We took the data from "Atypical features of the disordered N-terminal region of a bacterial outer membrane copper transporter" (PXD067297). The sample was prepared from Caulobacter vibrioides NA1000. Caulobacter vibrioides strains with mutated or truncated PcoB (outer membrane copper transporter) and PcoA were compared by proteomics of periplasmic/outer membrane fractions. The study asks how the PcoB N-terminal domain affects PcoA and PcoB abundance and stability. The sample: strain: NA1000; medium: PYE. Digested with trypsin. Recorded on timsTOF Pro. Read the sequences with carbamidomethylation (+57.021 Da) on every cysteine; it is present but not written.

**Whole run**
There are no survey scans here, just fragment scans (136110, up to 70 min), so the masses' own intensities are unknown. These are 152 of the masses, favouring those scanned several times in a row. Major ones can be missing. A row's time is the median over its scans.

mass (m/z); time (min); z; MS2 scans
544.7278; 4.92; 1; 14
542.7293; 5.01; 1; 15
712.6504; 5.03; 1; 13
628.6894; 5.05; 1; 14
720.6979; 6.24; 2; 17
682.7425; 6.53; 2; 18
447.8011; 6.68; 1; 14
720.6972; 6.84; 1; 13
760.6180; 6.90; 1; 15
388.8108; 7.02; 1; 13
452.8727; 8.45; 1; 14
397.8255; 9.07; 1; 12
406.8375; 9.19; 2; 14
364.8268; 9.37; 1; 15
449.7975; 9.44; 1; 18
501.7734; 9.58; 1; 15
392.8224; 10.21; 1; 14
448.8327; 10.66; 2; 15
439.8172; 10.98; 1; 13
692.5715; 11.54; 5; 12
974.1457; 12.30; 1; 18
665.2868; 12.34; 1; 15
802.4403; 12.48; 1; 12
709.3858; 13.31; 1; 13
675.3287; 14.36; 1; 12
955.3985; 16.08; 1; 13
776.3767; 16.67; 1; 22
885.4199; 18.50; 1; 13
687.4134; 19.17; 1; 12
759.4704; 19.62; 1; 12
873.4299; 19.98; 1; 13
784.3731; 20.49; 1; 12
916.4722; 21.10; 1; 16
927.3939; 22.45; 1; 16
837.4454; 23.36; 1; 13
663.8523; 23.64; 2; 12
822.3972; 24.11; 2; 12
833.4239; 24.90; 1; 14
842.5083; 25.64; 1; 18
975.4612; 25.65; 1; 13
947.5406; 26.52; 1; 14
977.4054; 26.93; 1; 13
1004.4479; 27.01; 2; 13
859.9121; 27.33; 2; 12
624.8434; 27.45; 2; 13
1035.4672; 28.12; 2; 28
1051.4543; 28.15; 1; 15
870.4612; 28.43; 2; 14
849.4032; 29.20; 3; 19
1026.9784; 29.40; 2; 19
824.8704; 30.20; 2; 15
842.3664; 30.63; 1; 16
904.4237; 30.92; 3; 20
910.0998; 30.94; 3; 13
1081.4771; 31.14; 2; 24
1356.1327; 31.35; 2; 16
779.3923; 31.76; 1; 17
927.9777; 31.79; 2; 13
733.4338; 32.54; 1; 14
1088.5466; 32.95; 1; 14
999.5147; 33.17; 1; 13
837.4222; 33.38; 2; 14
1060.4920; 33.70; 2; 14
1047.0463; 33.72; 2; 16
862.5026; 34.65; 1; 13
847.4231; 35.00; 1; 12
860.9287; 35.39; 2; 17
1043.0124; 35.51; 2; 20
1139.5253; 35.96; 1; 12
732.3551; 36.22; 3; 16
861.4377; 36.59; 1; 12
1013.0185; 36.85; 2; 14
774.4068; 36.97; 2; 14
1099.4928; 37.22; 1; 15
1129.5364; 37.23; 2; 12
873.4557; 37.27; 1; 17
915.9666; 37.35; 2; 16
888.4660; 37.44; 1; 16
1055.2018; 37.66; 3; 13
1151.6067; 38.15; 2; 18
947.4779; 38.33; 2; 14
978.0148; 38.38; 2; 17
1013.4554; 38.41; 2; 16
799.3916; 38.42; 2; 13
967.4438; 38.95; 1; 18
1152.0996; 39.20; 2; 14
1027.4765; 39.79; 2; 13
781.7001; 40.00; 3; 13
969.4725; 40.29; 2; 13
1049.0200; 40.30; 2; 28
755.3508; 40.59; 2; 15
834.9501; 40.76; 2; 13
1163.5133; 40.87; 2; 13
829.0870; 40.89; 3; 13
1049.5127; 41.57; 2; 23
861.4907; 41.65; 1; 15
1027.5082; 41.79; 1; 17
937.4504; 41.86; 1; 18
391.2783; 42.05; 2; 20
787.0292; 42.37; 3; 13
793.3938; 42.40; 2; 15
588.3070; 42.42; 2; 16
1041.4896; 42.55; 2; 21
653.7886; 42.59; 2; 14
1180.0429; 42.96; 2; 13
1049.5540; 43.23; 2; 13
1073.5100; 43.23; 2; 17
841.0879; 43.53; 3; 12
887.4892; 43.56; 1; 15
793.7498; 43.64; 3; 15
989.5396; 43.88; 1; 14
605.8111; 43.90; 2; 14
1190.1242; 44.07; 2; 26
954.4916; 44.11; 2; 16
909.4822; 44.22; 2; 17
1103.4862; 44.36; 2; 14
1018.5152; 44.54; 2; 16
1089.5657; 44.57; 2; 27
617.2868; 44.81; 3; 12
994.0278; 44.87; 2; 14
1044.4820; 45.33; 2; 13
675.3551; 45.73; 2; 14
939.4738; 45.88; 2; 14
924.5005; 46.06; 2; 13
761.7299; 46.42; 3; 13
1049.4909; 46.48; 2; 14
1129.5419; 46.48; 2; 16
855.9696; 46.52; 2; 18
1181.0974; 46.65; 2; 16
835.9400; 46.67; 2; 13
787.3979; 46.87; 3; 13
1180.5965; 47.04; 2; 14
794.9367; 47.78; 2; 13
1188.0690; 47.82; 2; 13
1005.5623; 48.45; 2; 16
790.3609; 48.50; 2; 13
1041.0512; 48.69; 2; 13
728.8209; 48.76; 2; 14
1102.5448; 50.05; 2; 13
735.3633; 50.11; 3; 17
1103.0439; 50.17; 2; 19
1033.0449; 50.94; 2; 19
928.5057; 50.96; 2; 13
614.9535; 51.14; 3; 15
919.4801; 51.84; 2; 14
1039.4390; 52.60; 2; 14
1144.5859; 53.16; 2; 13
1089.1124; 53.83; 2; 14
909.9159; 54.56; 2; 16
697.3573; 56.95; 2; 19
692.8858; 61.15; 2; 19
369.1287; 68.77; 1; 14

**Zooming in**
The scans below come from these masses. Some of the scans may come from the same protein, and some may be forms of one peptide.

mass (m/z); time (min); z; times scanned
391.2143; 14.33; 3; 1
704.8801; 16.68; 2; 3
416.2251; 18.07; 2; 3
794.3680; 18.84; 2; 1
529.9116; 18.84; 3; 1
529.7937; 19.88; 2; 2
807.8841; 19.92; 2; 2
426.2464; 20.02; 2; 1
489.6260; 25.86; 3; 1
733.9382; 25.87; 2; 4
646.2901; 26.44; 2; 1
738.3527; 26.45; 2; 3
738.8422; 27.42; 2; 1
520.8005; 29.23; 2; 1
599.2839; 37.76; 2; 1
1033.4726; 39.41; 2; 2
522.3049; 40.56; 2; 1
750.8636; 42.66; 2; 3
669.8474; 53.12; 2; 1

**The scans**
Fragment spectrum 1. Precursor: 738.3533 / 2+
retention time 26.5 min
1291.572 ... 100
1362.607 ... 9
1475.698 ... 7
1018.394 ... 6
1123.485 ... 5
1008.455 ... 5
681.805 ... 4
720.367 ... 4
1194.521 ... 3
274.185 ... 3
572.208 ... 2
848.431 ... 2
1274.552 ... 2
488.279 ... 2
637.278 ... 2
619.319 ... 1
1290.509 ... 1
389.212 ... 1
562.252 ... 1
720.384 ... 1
Labelled peaks:
274.19  y2 +VR
389.21  y3 +D
488.28  y4 +V
619.32  y5 +M
720.37  y6 +T
848.43  y7 +Q
1008.46  y8 +C
1123.49  y9 +D
562.25  y9++
1194.52  y10 +A
1291.57  y11 +P
1362.61  y12 +A
681.81  y12++
1274.55  y11-NH3
637.28  y11-H2O++
1475.70  precursor
572.21  int. PADCQ
Hits:
* LAPADCQTMVDVR - 0.99

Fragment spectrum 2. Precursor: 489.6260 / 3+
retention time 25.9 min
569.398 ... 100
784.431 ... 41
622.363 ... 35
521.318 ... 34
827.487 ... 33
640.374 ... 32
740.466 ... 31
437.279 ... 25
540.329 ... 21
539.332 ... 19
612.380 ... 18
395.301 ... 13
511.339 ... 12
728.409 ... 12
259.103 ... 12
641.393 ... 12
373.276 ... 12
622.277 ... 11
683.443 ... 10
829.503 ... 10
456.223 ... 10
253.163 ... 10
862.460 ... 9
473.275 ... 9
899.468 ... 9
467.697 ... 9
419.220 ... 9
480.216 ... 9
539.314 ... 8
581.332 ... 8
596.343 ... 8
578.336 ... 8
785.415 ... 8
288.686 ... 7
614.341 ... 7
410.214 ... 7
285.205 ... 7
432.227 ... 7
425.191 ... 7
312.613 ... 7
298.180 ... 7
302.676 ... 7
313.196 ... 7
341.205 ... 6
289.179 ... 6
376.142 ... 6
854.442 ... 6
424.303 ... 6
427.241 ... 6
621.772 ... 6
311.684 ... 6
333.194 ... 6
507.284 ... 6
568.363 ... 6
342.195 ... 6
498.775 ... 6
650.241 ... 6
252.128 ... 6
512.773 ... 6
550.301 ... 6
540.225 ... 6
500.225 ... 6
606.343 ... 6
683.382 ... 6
Labelled peaks:
373.28  y3 +LLK
569.40  y5 +PV
285.21  y5++
683.44  y6 +N
740.47  y7 +G
827.49  y8 +S
539.33  b5
640.37  b6 +T
784.43  b8 +SG
253.16  b2-NH3
521.32  b5-H2O
622.36  b6-H2O
311.68  b6-H2O++
612.38  a6
259.10  int. SGN
Hits:
* LRPATTSGNPVLLK - 0.90

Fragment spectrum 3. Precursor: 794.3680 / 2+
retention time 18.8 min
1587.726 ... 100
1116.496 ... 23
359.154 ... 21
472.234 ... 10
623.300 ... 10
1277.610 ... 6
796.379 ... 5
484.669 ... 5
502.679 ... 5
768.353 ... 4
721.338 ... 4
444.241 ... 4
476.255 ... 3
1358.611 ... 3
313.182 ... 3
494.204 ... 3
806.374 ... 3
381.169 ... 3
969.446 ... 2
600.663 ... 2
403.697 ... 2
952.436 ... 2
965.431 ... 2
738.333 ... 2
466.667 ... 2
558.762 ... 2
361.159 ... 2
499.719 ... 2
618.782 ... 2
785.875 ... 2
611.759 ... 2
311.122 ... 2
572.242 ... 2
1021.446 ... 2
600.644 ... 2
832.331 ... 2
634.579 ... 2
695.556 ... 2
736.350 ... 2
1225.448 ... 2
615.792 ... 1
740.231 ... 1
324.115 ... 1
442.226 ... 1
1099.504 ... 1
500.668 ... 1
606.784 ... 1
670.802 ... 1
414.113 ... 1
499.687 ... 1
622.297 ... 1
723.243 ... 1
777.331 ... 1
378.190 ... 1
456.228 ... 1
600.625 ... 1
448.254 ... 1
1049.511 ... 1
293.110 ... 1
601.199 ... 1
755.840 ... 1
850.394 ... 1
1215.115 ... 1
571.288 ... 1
Labelled peaks:
311.12  y2 +YE
623.30  y5 +PSK
738.33  y6 +D
1116.50  y10
558.76  y10++
1358.61  y12 +EI
359.15  b3 +TQE
472.23  b4 +I
850.39  b8
965.43  b9 +D
1277.61  b12 +PSK
293.11  y2-H2O
606.78  y11-NH3++
670.80  y12-H2O++
444.24  a4
1587.73  precursor
Hits:
* TQEIPSGHDPSKYE - 0.75

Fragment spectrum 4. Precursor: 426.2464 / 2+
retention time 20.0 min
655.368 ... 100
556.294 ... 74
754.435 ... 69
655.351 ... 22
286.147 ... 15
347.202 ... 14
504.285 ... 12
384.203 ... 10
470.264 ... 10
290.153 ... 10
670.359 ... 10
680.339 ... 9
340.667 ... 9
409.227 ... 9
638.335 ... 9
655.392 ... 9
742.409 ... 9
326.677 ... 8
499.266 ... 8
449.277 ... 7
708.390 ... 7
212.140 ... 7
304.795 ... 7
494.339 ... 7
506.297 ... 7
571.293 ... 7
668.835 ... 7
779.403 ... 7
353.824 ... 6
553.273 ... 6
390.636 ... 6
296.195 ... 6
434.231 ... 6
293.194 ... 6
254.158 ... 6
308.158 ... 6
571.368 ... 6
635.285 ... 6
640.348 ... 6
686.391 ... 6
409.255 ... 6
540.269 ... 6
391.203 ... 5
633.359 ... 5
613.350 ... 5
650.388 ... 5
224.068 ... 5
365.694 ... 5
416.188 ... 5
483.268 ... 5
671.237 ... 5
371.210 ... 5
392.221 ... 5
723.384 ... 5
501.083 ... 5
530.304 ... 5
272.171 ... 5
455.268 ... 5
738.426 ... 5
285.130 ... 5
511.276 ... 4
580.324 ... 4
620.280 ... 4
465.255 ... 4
Labelled peaks:
272.17  y2 +PR
409.23  y3 +H
556.29  y4 +F
655.37  y5 +V
754.44  y6 +V
296.20  b3 +PVV
580.32  b5 +FH
254.16  y2-H2O
638.34  y5-NH3
384.20  int. VFH
483.27  int. VVFH
Hits:
* PVVFHPR - 0.98

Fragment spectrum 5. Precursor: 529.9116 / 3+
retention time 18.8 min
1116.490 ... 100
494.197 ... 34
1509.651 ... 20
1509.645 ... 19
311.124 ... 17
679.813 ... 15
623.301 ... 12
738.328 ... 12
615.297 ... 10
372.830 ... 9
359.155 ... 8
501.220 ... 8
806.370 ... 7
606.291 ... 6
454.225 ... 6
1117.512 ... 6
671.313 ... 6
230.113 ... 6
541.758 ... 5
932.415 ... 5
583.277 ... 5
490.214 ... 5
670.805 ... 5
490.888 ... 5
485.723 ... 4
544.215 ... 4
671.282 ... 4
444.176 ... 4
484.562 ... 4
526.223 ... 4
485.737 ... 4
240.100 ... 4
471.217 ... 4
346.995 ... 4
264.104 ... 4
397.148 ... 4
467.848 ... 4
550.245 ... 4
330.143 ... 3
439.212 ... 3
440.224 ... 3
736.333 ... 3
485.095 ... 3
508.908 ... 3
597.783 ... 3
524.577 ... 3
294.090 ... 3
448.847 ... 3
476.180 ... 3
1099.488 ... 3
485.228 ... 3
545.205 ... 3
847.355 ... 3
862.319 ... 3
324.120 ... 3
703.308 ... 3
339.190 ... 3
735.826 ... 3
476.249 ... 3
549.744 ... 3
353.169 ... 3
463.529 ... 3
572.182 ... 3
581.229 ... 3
Labelled peaks:
311.12  y2 +YE
439.21  y3 +K
623.30  y5 +PS
738.33  y6 +D
932.42  y8 +GH
1116.49  y10 +PS
615.30  y11++ +I
679.81  y12++ +E
230.11  b2 +TQ
359.16  b3 +E
501.22  y9-H2O++
549.74  y10-H2O++
550.25  y10-NH3++
606.29  y11-H2O++
670.81  y12-H2O++
454.23  b4-H2O
397.15  int. SGHD
476.25  int. PSKY
494.20  int. PSGHD
671.31  y12-H2O++ isotope
Hits:
* TQEIPSGHDPSKYE - 0.99

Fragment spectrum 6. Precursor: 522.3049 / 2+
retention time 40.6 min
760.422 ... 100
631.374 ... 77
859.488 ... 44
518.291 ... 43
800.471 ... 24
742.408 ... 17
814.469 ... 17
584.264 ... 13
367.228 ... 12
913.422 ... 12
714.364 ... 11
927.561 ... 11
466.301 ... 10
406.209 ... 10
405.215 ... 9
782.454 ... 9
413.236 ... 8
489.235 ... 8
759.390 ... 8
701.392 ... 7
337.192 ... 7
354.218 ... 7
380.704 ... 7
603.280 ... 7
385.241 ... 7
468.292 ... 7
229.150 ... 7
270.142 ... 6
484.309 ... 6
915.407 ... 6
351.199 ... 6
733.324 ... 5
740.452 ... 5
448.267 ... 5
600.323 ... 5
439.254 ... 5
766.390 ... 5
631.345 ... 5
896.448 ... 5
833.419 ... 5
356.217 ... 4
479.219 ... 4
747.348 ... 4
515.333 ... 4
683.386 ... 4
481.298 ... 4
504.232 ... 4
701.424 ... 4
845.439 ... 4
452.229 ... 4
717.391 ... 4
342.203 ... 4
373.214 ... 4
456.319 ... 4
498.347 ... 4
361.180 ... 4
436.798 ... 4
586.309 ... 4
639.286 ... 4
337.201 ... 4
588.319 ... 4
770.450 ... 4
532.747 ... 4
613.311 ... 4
Labelled peaks:
405.22  y3 +TER
518.29  y4 +L
631.37  y5 +L
760.42  y6 +Q[Deamidated]
859.49  y7 +V
413.24  b4
740.45  b7 +LLT
742.41  y6-H2O
385.24  a4
342.20  int. LVQ[Deamidated]
356.22  int. Q[Deamidated]LL
Hits:
* ALVQ[Deamidated]LLTER - 0.99

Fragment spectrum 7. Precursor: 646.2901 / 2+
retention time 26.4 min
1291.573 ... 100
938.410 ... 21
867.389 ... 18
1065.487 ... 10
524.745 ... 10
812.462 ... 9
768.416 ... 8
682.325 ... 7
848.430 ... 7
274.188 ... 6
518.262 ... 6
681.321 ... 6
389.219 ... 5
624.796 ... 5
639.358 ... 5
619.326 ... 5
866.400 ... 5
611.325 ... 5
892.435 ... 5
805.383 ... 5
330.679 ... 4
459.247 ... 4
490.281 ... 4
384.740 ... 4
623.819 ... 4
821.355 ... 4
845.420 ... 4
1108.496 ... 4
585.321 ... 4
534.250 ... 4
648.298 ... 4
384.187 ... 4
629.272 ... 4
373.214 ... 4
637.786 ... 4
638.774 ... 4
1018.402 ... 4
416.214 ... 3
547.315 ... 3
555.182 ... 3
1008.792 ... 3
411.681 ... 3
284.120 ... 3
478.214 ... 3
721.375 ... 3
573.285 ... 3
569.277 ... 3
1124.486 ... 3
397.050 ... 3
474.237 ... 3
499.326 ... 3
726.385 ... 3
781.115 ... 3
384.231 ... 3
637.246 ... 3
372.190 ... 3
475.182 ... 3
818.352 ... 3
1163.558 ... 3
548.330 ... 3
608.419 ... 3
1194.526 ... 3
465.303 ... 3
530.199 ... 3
Relative to scan 1, the neutral mass is about 184.13 Da lighter. The peaks in common include that scan's y2, y3, y5, y7 and y10.
Labelled peaks:
274.19  y2 +VR
389.22  y3 +D
619.33  y5 +MV
848.43  y7 +QT
1194.53  y10 +ADC
284.12  b3 +PAD
1018.40  b9
372.19  y3-NH3
555.18  b5-NH3
637.79  precursor-NH3++
1291.57  precursor
Hits:
* PADCQTMVDVR - 0.80

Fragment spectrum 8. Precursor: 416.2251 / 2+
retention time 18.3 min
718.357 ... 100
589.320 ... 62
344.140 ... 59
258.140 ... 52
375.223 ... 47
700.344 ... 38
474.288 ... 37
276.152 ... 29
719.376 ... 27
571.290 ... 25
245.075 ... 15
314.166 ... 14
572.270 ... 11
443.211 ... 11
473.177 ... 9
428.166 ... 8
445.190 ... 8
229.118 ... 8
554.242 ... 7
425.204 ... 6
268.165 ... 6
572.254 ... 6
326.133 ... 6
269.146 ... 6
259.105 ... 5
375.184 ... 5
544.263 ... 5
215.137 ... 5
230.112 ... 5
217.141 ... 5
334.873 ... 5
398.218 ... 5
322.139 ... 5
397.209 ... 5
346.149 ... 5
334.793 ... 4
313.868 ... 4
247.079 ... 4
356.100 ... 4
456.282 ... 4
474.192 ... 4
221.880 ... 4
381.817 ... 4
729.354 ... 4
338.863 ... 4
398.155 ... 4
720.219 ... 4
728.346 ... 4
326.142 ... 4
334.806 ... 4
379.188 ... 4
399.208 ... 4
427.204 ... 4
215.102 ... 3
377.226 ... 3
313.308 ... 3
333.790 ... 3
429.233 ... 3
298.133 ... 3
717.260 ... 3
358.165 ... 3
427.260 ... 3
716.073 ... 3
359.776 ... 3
Labelled peaks:
276.15  y2 +EK
375.22  y3 +V
474.29  y4 +V
589.32  y5 +D
718.36  y6 +E
358.17  b3 +IED
258.14  y2-H2O
456.28  y4-H2O
700.34  y6-H2O
215.14  a2
215.10  int. DV
229.12  int. VE
245.08  int. ED
443.21  int. EDVV
Hits:
* IEDVVEK - 0.95

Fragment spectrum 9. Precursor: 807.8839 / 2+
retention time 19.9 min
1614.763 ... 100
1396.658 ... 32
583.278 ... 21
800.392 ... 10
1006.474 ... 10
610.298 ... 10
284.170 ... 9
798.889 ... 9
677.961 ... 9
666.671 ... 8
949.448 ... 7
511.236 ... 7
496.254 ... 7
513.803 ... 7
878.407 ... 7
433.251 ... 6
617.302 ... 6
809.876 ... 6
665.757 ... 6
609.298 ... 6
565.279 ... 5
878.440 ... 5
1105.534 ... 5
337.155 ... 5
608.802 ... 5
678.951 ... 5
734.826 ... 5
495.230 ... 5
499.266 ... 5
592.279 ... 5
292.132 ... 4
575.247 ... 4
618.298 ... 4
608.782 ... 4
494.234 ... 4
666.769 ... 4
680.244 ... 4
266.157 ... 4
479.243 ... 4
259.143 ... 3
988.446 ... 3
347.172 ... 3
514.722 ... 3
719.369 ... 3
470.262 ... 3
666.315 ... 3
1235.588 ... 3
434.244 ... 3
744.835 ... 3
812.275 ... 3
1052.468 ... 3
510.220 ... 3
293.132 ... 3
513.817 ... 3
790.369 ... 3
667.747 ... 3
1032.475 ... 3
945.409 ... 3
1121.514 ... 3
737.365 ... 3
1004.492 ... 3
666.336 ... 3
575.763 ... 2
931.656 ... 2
Labelled peaks:
284.17  y2 +HK
496.25  y4 +PD
583.28  y5 +S
878.41  y8 +ASH
949.45  y9 +A
1006.47  y10 +G
1105.53  y11 +V
617.30  y12++ +Q
1396.66  y13 +Y
609.30  b5
666.32  b6 +G
737.37  b7 +A
1032.48  b10 +ASH
608.78  b12++ +SP
734.83  b14++ +DH
565.28  y5-H2O
988.45  y10-H2O
495.23  y10-NH3++
592.28  b5-NH3
1004.49  a10
798.89  precursor-H2O++
1614.76  precursor
Hits:
* AFYQVGAASHSPDHK - 0.99

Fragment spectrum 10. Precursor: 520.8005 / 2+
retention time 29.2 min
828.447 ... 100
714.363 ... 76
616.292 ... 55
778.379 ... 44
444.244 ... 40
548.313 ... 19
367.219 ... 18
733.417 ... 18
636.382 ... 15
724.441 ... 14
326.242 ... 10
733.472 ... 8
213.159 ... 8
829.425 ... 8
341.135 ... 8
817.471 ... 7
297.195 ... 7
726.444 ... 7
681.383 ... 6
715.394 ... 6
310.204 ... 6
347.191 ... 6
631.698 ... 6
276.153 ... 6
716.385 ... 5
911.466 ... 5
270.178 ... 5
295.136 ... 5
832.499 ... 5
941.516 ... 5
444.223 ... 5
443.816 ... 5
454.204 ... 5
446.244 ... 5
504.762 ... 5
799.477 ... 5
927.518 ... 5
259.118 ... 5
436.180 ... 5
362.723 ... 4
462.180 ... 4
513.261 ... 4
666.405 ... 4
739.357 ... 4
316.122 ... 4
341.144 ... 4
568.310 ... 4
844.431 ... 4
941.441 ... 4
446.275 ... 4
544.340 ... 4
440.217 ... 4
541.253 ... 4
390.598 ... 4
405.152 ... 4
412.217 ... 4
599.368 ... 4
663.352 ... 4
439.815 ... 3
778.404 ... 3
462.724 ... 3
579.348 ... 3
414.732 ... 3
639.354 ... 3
Labelled peaks:
276.15  y2 +KE
347.19  y3 +A
444.24  y4 +P
616.29  y6 +GD
828.45  y8 +LV
941.52  y9 +L
213.16  b2 +VL
326.24  b3 +L
541.25  y5-H2O
579.35  b6-H2O
270.18  int. LVG
341.14  int. GDPA
412.22  int. DPAK
Hits:
* VLLVGDPAKE - 0.99

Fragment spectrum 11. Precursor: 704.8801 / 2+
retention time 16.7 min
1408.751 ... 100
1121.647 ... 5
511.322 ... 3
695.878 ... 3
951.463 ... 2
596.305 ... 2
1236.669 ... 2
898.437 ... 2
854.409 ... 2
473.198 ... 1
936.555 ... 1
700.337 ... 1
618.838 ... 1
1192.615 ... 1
Labelled peaks:
511.32  y5
936.56  y9
1121.65  y11 +NA
1236.67  y12 +D
618.84  y12++
473.20  b5
700.34  b7 +AR
898.44  b9 +PT
596.31  b12++ +PPV
695.88  precursor-H2O++
1408.75  precursor
Hits:
* TADNAARPTPPVAK - 0.90

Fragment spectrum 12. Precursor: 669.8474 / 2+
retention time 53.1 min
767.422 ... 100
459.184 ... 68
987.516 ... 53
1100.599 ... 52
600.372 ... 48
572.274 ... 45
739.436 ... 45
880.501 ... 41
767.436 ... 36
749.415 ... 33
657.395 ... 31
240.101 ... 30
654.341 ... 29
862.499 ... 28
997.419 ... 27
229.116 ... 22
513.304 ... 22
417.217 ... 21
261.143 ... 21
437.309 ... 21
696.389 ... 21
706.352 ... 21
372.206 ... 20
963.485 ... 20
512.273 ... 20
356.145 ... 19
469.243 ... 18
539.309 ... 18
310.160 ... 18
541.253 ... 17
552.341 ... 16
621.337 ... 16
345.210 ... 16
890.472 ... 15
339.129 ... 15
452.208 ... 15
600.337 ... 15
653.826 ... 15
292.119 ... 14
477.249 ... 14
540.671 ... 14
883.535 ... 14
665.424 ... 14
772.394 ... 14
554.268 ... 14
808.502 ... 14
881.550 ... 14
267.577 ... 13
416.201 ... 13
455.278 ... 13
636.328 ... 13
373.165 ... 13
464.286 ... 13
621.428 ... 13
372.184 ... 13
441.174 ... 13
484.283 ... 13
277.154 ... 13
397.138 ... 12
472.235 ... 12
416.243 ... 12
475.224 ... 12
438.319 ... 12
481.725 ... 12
Labelled peaks:
459.18  y4
572.27  y5 +L
229.12  b2 +LD
373.17  b4 +GS
541.25  b6 +AP
654.34  b7 +L
767.44  b8 +L
880.50  b9 +L
1100.60  b11 +YG
441.17  y4-H2O
636.33  b7-H2O
749.42  b8-H2O
862.50  b9-H2O
437.31  int. PLLL
600.37  int. PLLLY
657.40  int. PLLLYG
Hits:
* LDGSAPLLLYGYG - 0.98

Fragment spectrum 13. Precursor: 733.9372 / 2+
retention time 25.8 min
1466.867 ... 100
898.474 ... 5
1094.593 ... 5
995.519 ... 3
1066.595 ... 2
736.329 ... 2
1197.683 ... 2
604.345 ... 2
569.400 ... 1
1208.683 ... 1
Labelled peaks:
569.40  y5
1197.68  y12
898.47  b9
995.52  b10 +P
1094.59  b11 +V
604.35  b12++ +L
1066.60  a11
1466.87  precursor
Hits:
* LRPATTSGNPVLLK - 0.90

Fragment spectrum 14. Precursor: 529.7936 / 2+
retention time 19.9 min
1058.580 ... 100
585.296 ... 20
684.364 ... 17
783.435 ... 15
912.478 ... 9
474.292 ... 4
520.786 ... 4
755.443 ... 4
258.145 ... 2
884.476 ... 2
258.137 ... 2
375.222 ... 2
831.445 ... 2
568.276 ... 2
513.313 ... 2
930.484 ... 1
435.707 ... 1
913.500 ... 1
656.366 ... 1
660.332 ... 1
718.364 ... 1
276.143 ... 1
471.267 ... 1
Against scan 8, this peptide measures about 227.14 Da heavier. Recurring here: scan 8's y3, y4 and y6. Moved by the same mass: scan 8's b3 to 585.30 (b5 here).
Labelled peaks:
375.22  y3 +VEK
474.29  y4 +V
718.36  y6 +ED
831.45  y7 +I
585.30  b5
684.36  b6 +V
783.44  b7 +V
912.48  b8 +E
258.15  y2-H2O
568.28  b5-NH3
755.44  a7
520.79  precursor-H2O++
1058.58  precursor
Hits:
* ARIEDVVEK - 0.99

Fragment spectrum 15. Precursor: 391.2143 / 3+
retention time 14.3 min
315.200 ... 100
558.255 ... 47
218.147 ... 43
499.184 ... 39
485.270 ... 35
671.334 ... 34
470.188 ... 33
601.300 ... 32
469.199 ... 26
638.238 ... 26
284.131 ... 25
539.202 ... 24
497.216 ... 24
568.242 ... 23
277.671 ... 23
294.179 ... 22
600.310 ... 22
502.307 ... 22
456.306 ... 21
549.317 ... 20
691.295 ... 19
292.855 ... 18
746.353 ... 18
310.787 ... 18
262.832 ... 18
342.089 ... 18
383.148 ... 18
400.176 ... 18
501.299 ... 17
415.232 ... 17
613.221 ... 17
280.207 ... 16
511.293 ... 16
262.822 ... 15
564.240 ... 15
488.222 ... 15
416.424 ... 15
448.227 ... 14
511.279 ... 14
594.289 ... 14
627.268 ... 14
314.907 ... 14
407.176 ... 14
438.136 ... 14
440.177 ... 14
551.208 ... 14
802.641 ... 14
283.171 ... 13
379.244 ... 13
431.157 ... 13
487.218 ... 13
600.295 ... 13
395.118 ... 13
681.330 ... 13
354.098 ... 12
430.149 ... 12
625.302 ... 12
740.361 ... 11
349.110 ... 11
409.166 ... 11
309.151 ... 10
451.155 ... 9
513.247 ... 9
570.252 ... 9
Labelled peaks:
218.15  y2 +AK
315.20  y3 +P
501.30  y5 +SV
485.27  b4
600.30  b5 +D
671.33  b6 +A
277.67  y6-H2O++
740.36  b7-H2O
Hits:
* IKQDDASVPAK - 0.98

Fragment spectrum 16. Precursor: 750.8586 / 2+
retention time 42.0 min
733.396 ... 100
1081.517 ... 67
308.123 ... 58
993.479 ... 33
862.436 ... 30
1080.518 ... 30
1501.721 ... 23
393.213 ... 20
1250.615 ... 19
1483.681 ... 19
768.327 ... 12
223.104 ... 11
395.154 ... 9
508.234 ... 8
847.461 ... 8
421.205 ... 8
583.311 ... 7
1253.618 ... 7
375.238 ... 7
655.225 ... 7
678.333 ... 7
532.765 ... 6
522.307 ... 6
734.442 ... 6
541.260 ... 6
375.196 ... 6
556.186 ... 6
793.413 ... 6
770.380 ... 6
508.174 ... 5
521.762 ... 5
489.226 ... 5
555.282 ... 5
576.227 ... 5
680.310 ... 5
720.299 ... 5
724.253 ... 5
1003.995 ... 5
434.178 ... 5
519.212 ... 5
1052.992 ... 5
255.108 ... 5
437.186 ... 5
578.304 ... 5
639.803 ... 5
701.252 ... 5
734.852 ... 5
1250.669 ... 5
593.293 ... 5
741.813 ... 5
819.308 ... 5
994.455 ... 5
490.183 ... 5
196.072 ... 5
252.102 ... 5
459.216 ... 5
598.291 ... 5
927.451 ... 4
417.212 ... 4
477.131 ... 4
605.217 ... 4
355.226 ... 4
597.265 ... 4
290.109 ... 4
Labelled peaks:
375.24  y3 +SIR
522.31  y4 +F
733.40  y6 +PN
862.44  y7 +E
993.48  y8 +M
1080.52  y9 +S
1250.62  y11 +GI
308.12  b3 +SYG
421.21  b4 +I
508.23  b5 +S
768.33  b7 +ME
290.11  b3-H2O
223.10  a2
393.21  a4
Hits:
* SYGISMEPNFSIR - 0.99

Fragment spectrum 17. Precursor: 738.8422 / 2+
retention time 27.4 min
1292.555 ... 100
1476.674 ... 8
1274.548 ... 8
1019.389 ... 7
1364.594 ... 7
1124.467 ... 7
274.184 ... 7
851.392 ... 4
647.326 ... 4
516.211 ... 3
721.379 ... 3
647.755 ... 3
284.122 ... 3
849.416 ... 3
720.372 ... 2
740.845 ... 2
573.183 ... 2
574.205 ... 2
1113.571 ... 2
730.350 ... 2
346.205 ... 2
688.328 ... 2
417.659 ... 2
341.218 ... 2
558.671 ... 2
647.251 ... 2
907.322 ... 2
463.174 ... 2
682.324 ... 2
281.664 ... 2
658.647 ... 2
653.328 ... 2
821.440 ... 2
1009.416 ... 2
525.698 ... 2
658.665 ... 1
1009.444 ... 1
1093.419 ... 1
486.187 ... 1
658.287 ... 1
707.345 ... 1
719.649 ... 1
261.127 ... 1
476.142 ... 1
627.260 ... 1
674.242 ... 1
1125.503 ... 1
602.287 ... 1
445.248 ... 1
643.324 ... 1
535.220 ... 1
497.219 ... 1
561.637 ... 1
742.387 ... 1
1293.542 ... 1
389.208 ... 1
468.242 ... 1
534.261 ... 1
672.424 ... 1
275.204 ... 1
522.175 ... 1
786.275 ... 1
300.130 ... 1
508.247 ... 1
Against scan 1, this peptide measures about 0.98 Da heavier. The peaks in common include scan 1's y2, y3 and y6. Moved by the same mass: scan 1's y7 to 849.42, y8 to 1009.44, y9 to 1124.47, y11 to 1292.56.
Labelled peaks:
274.18  y2 +VR
389.21  y3 +D
720.37  y6 +TMV
849.42  y7 +Q[Deamidated]
1009.44  y8 +C
1124.47  y9 +D
1292.56  y11 +PA
468.24  b5
602.29  y5-NH3
1274.55  y11-H2O
1476.67  precursor
284.12  int. PAD
476.14  int. ADCQ[Deamidated]
674.24  int. PADCQ[Deamidated]T
Hits:
* LAPADCQ[Deamidated]TMVDVR - 0.99

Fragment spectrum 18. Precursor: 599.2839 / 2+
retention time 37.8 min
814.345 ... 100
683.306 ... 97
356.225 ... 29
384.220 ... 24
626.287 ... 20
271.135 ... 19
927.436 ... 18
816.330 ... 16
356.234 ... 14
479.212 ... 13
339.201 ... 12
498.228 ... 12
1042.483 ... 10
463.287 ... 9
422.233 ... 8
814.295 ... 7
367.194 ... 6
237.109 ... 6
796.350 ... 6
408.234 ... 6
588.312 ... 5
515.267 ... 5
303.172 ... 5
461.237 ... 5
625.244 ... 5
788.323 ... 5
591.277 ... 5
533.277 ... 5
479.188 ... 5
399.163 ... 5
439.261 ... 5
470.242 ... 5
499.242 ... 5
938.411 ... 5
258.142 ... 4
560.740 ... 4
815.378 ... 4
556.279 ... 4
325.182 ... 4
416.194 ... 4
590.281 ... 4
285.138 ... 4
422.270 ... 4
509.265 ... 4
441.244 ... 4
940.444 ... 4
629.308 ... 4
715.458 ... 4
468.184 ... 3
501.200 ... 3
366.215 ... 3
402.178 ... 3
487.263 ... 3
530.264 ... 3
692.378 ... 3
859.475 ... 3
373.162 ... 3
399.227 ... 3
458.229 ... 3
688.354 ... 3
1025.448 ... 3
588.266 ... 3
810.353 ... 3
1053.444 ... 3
Labelled peaks: no ion series assigned
Hits: unidentified

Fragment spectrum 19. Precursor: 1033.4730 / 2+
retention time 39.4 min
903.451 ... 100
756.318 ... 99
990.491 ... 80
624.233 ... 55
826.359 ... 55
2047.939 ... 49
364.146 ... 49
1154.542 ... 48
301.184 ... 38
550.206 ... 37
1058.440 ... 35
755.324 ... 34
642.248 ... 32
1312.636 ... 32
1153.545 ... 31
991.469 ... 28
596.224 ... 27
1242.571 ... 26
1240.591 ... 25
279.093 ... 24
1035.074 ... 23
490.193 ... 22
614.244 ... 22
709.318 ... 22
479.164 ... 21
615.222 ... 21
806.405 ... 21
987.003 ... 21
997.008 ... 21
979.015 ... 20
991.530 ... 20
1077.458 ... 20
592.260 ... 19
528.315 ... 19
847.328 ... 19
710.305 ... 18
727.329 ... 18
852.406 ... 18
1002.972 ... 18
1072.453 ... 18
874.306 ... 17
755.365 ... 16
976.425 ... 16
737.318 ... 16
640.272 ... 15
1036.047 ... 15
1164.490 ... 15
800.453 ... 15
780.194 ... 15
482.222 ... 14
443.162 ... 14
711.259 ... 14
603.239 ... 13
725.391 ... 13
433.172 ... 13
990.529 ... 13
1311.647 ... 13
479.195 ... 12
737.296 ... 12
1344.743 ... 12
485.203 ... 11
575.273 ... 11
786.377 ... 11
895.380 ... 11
Labelled peaks:
301.18  y3 +GPK
528.32  y5 +NI
806.41  y7 +YD
903.45  y8 +P
990.49  y9 +S
1153.55  y10 +Y
1240.59  y11 +S
1311.65  y12 +A
364.15  b3 +EAY
642.25  b5 +DY
755.32  b6 +I
826.36  b7 +A
624.23  b5-H2O
737.32  b6-H2O
895.38  b8-H2O
1058.44  b9-H2O
614.24  a5
727.33  a6
490.19  int. PYDN
Hits:
* EAYDYIASYSPYDNIGPK - 0.99

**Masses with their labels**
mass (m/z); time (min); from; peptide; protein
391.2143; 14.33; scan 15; IKQDDASVPAK; ptrB
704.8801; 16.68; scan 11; TADNAARPTPPVAK; ptrB
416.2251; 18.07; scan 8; IEDVVEK; chorismate mutase (A0A0H3C6N4)
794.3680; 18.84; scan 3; TQEIPSGHDPSKYE (uncertain); ptrB, if the peptide is right
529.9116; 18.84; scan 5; TQEIPSGHDPSKYE; ptrB
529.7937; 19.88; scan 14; ARIEDVVEK; chorismate mutase (A0A0H3C6N4)
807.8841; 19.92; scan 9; AFYQVGAASHSPDHK; ptrB
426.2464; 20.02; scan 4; PVVFHPR; ptrB
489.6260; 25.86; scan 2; LRPATTSGNPVLLK; ptrB
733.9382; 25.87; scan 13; LRPATTSGNPVLLK; ptrB
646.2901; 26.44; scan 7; PADCQTMVDVR (uncertain); chorismate mutase (A0A0H3C6N4), if the peptide is right
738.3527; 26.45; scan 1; LAPADCQTMVDVR; chorismate mutase (A0A0H3C6N4)
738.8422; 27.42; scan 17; LAPADCQ[Deamidated]TMVDVR; chorismate mutase (A0A0H3C6N4)
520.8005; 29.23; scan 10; VLLVGDPAKE; Endoribonuclease L-PSP (A0A0H3C8R2)
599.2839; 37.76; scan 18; unlabelled; -
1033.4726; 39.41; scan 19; EAYDYIASYSPYDNIGPK; ptrB
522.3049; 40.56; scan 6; ALVQ[Deamidated]LLTER; chorismate mutase (A0A0H3C6N4)
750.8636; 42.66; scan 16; SYGISMEPNFSIR; ptrB
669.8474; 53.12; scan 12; LDGSAPLLLYGYG; ptrB

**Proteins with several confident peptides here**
- Scans 1, 6, 8, 14 and 17: 4 peptides of chorismate mutase (CCNA_01173, A0A0H3C6N4). These scans cover residues 12-24, 33-41 and 62-70 of its 109 residues. Scan 7 may belong here too.
- Scans 2, 4, 5, 9, 11, 12, 13, 15, 16 and 19: 9 peptides of Protease II PtrB (ptrB, A0A0H3C724). These scans cover residues 31-44, 116-126, 169-183, 304-310, 448-461, 487-512, 634-651 and 679-692 of its 730 residues. Scan 3 may belong here too.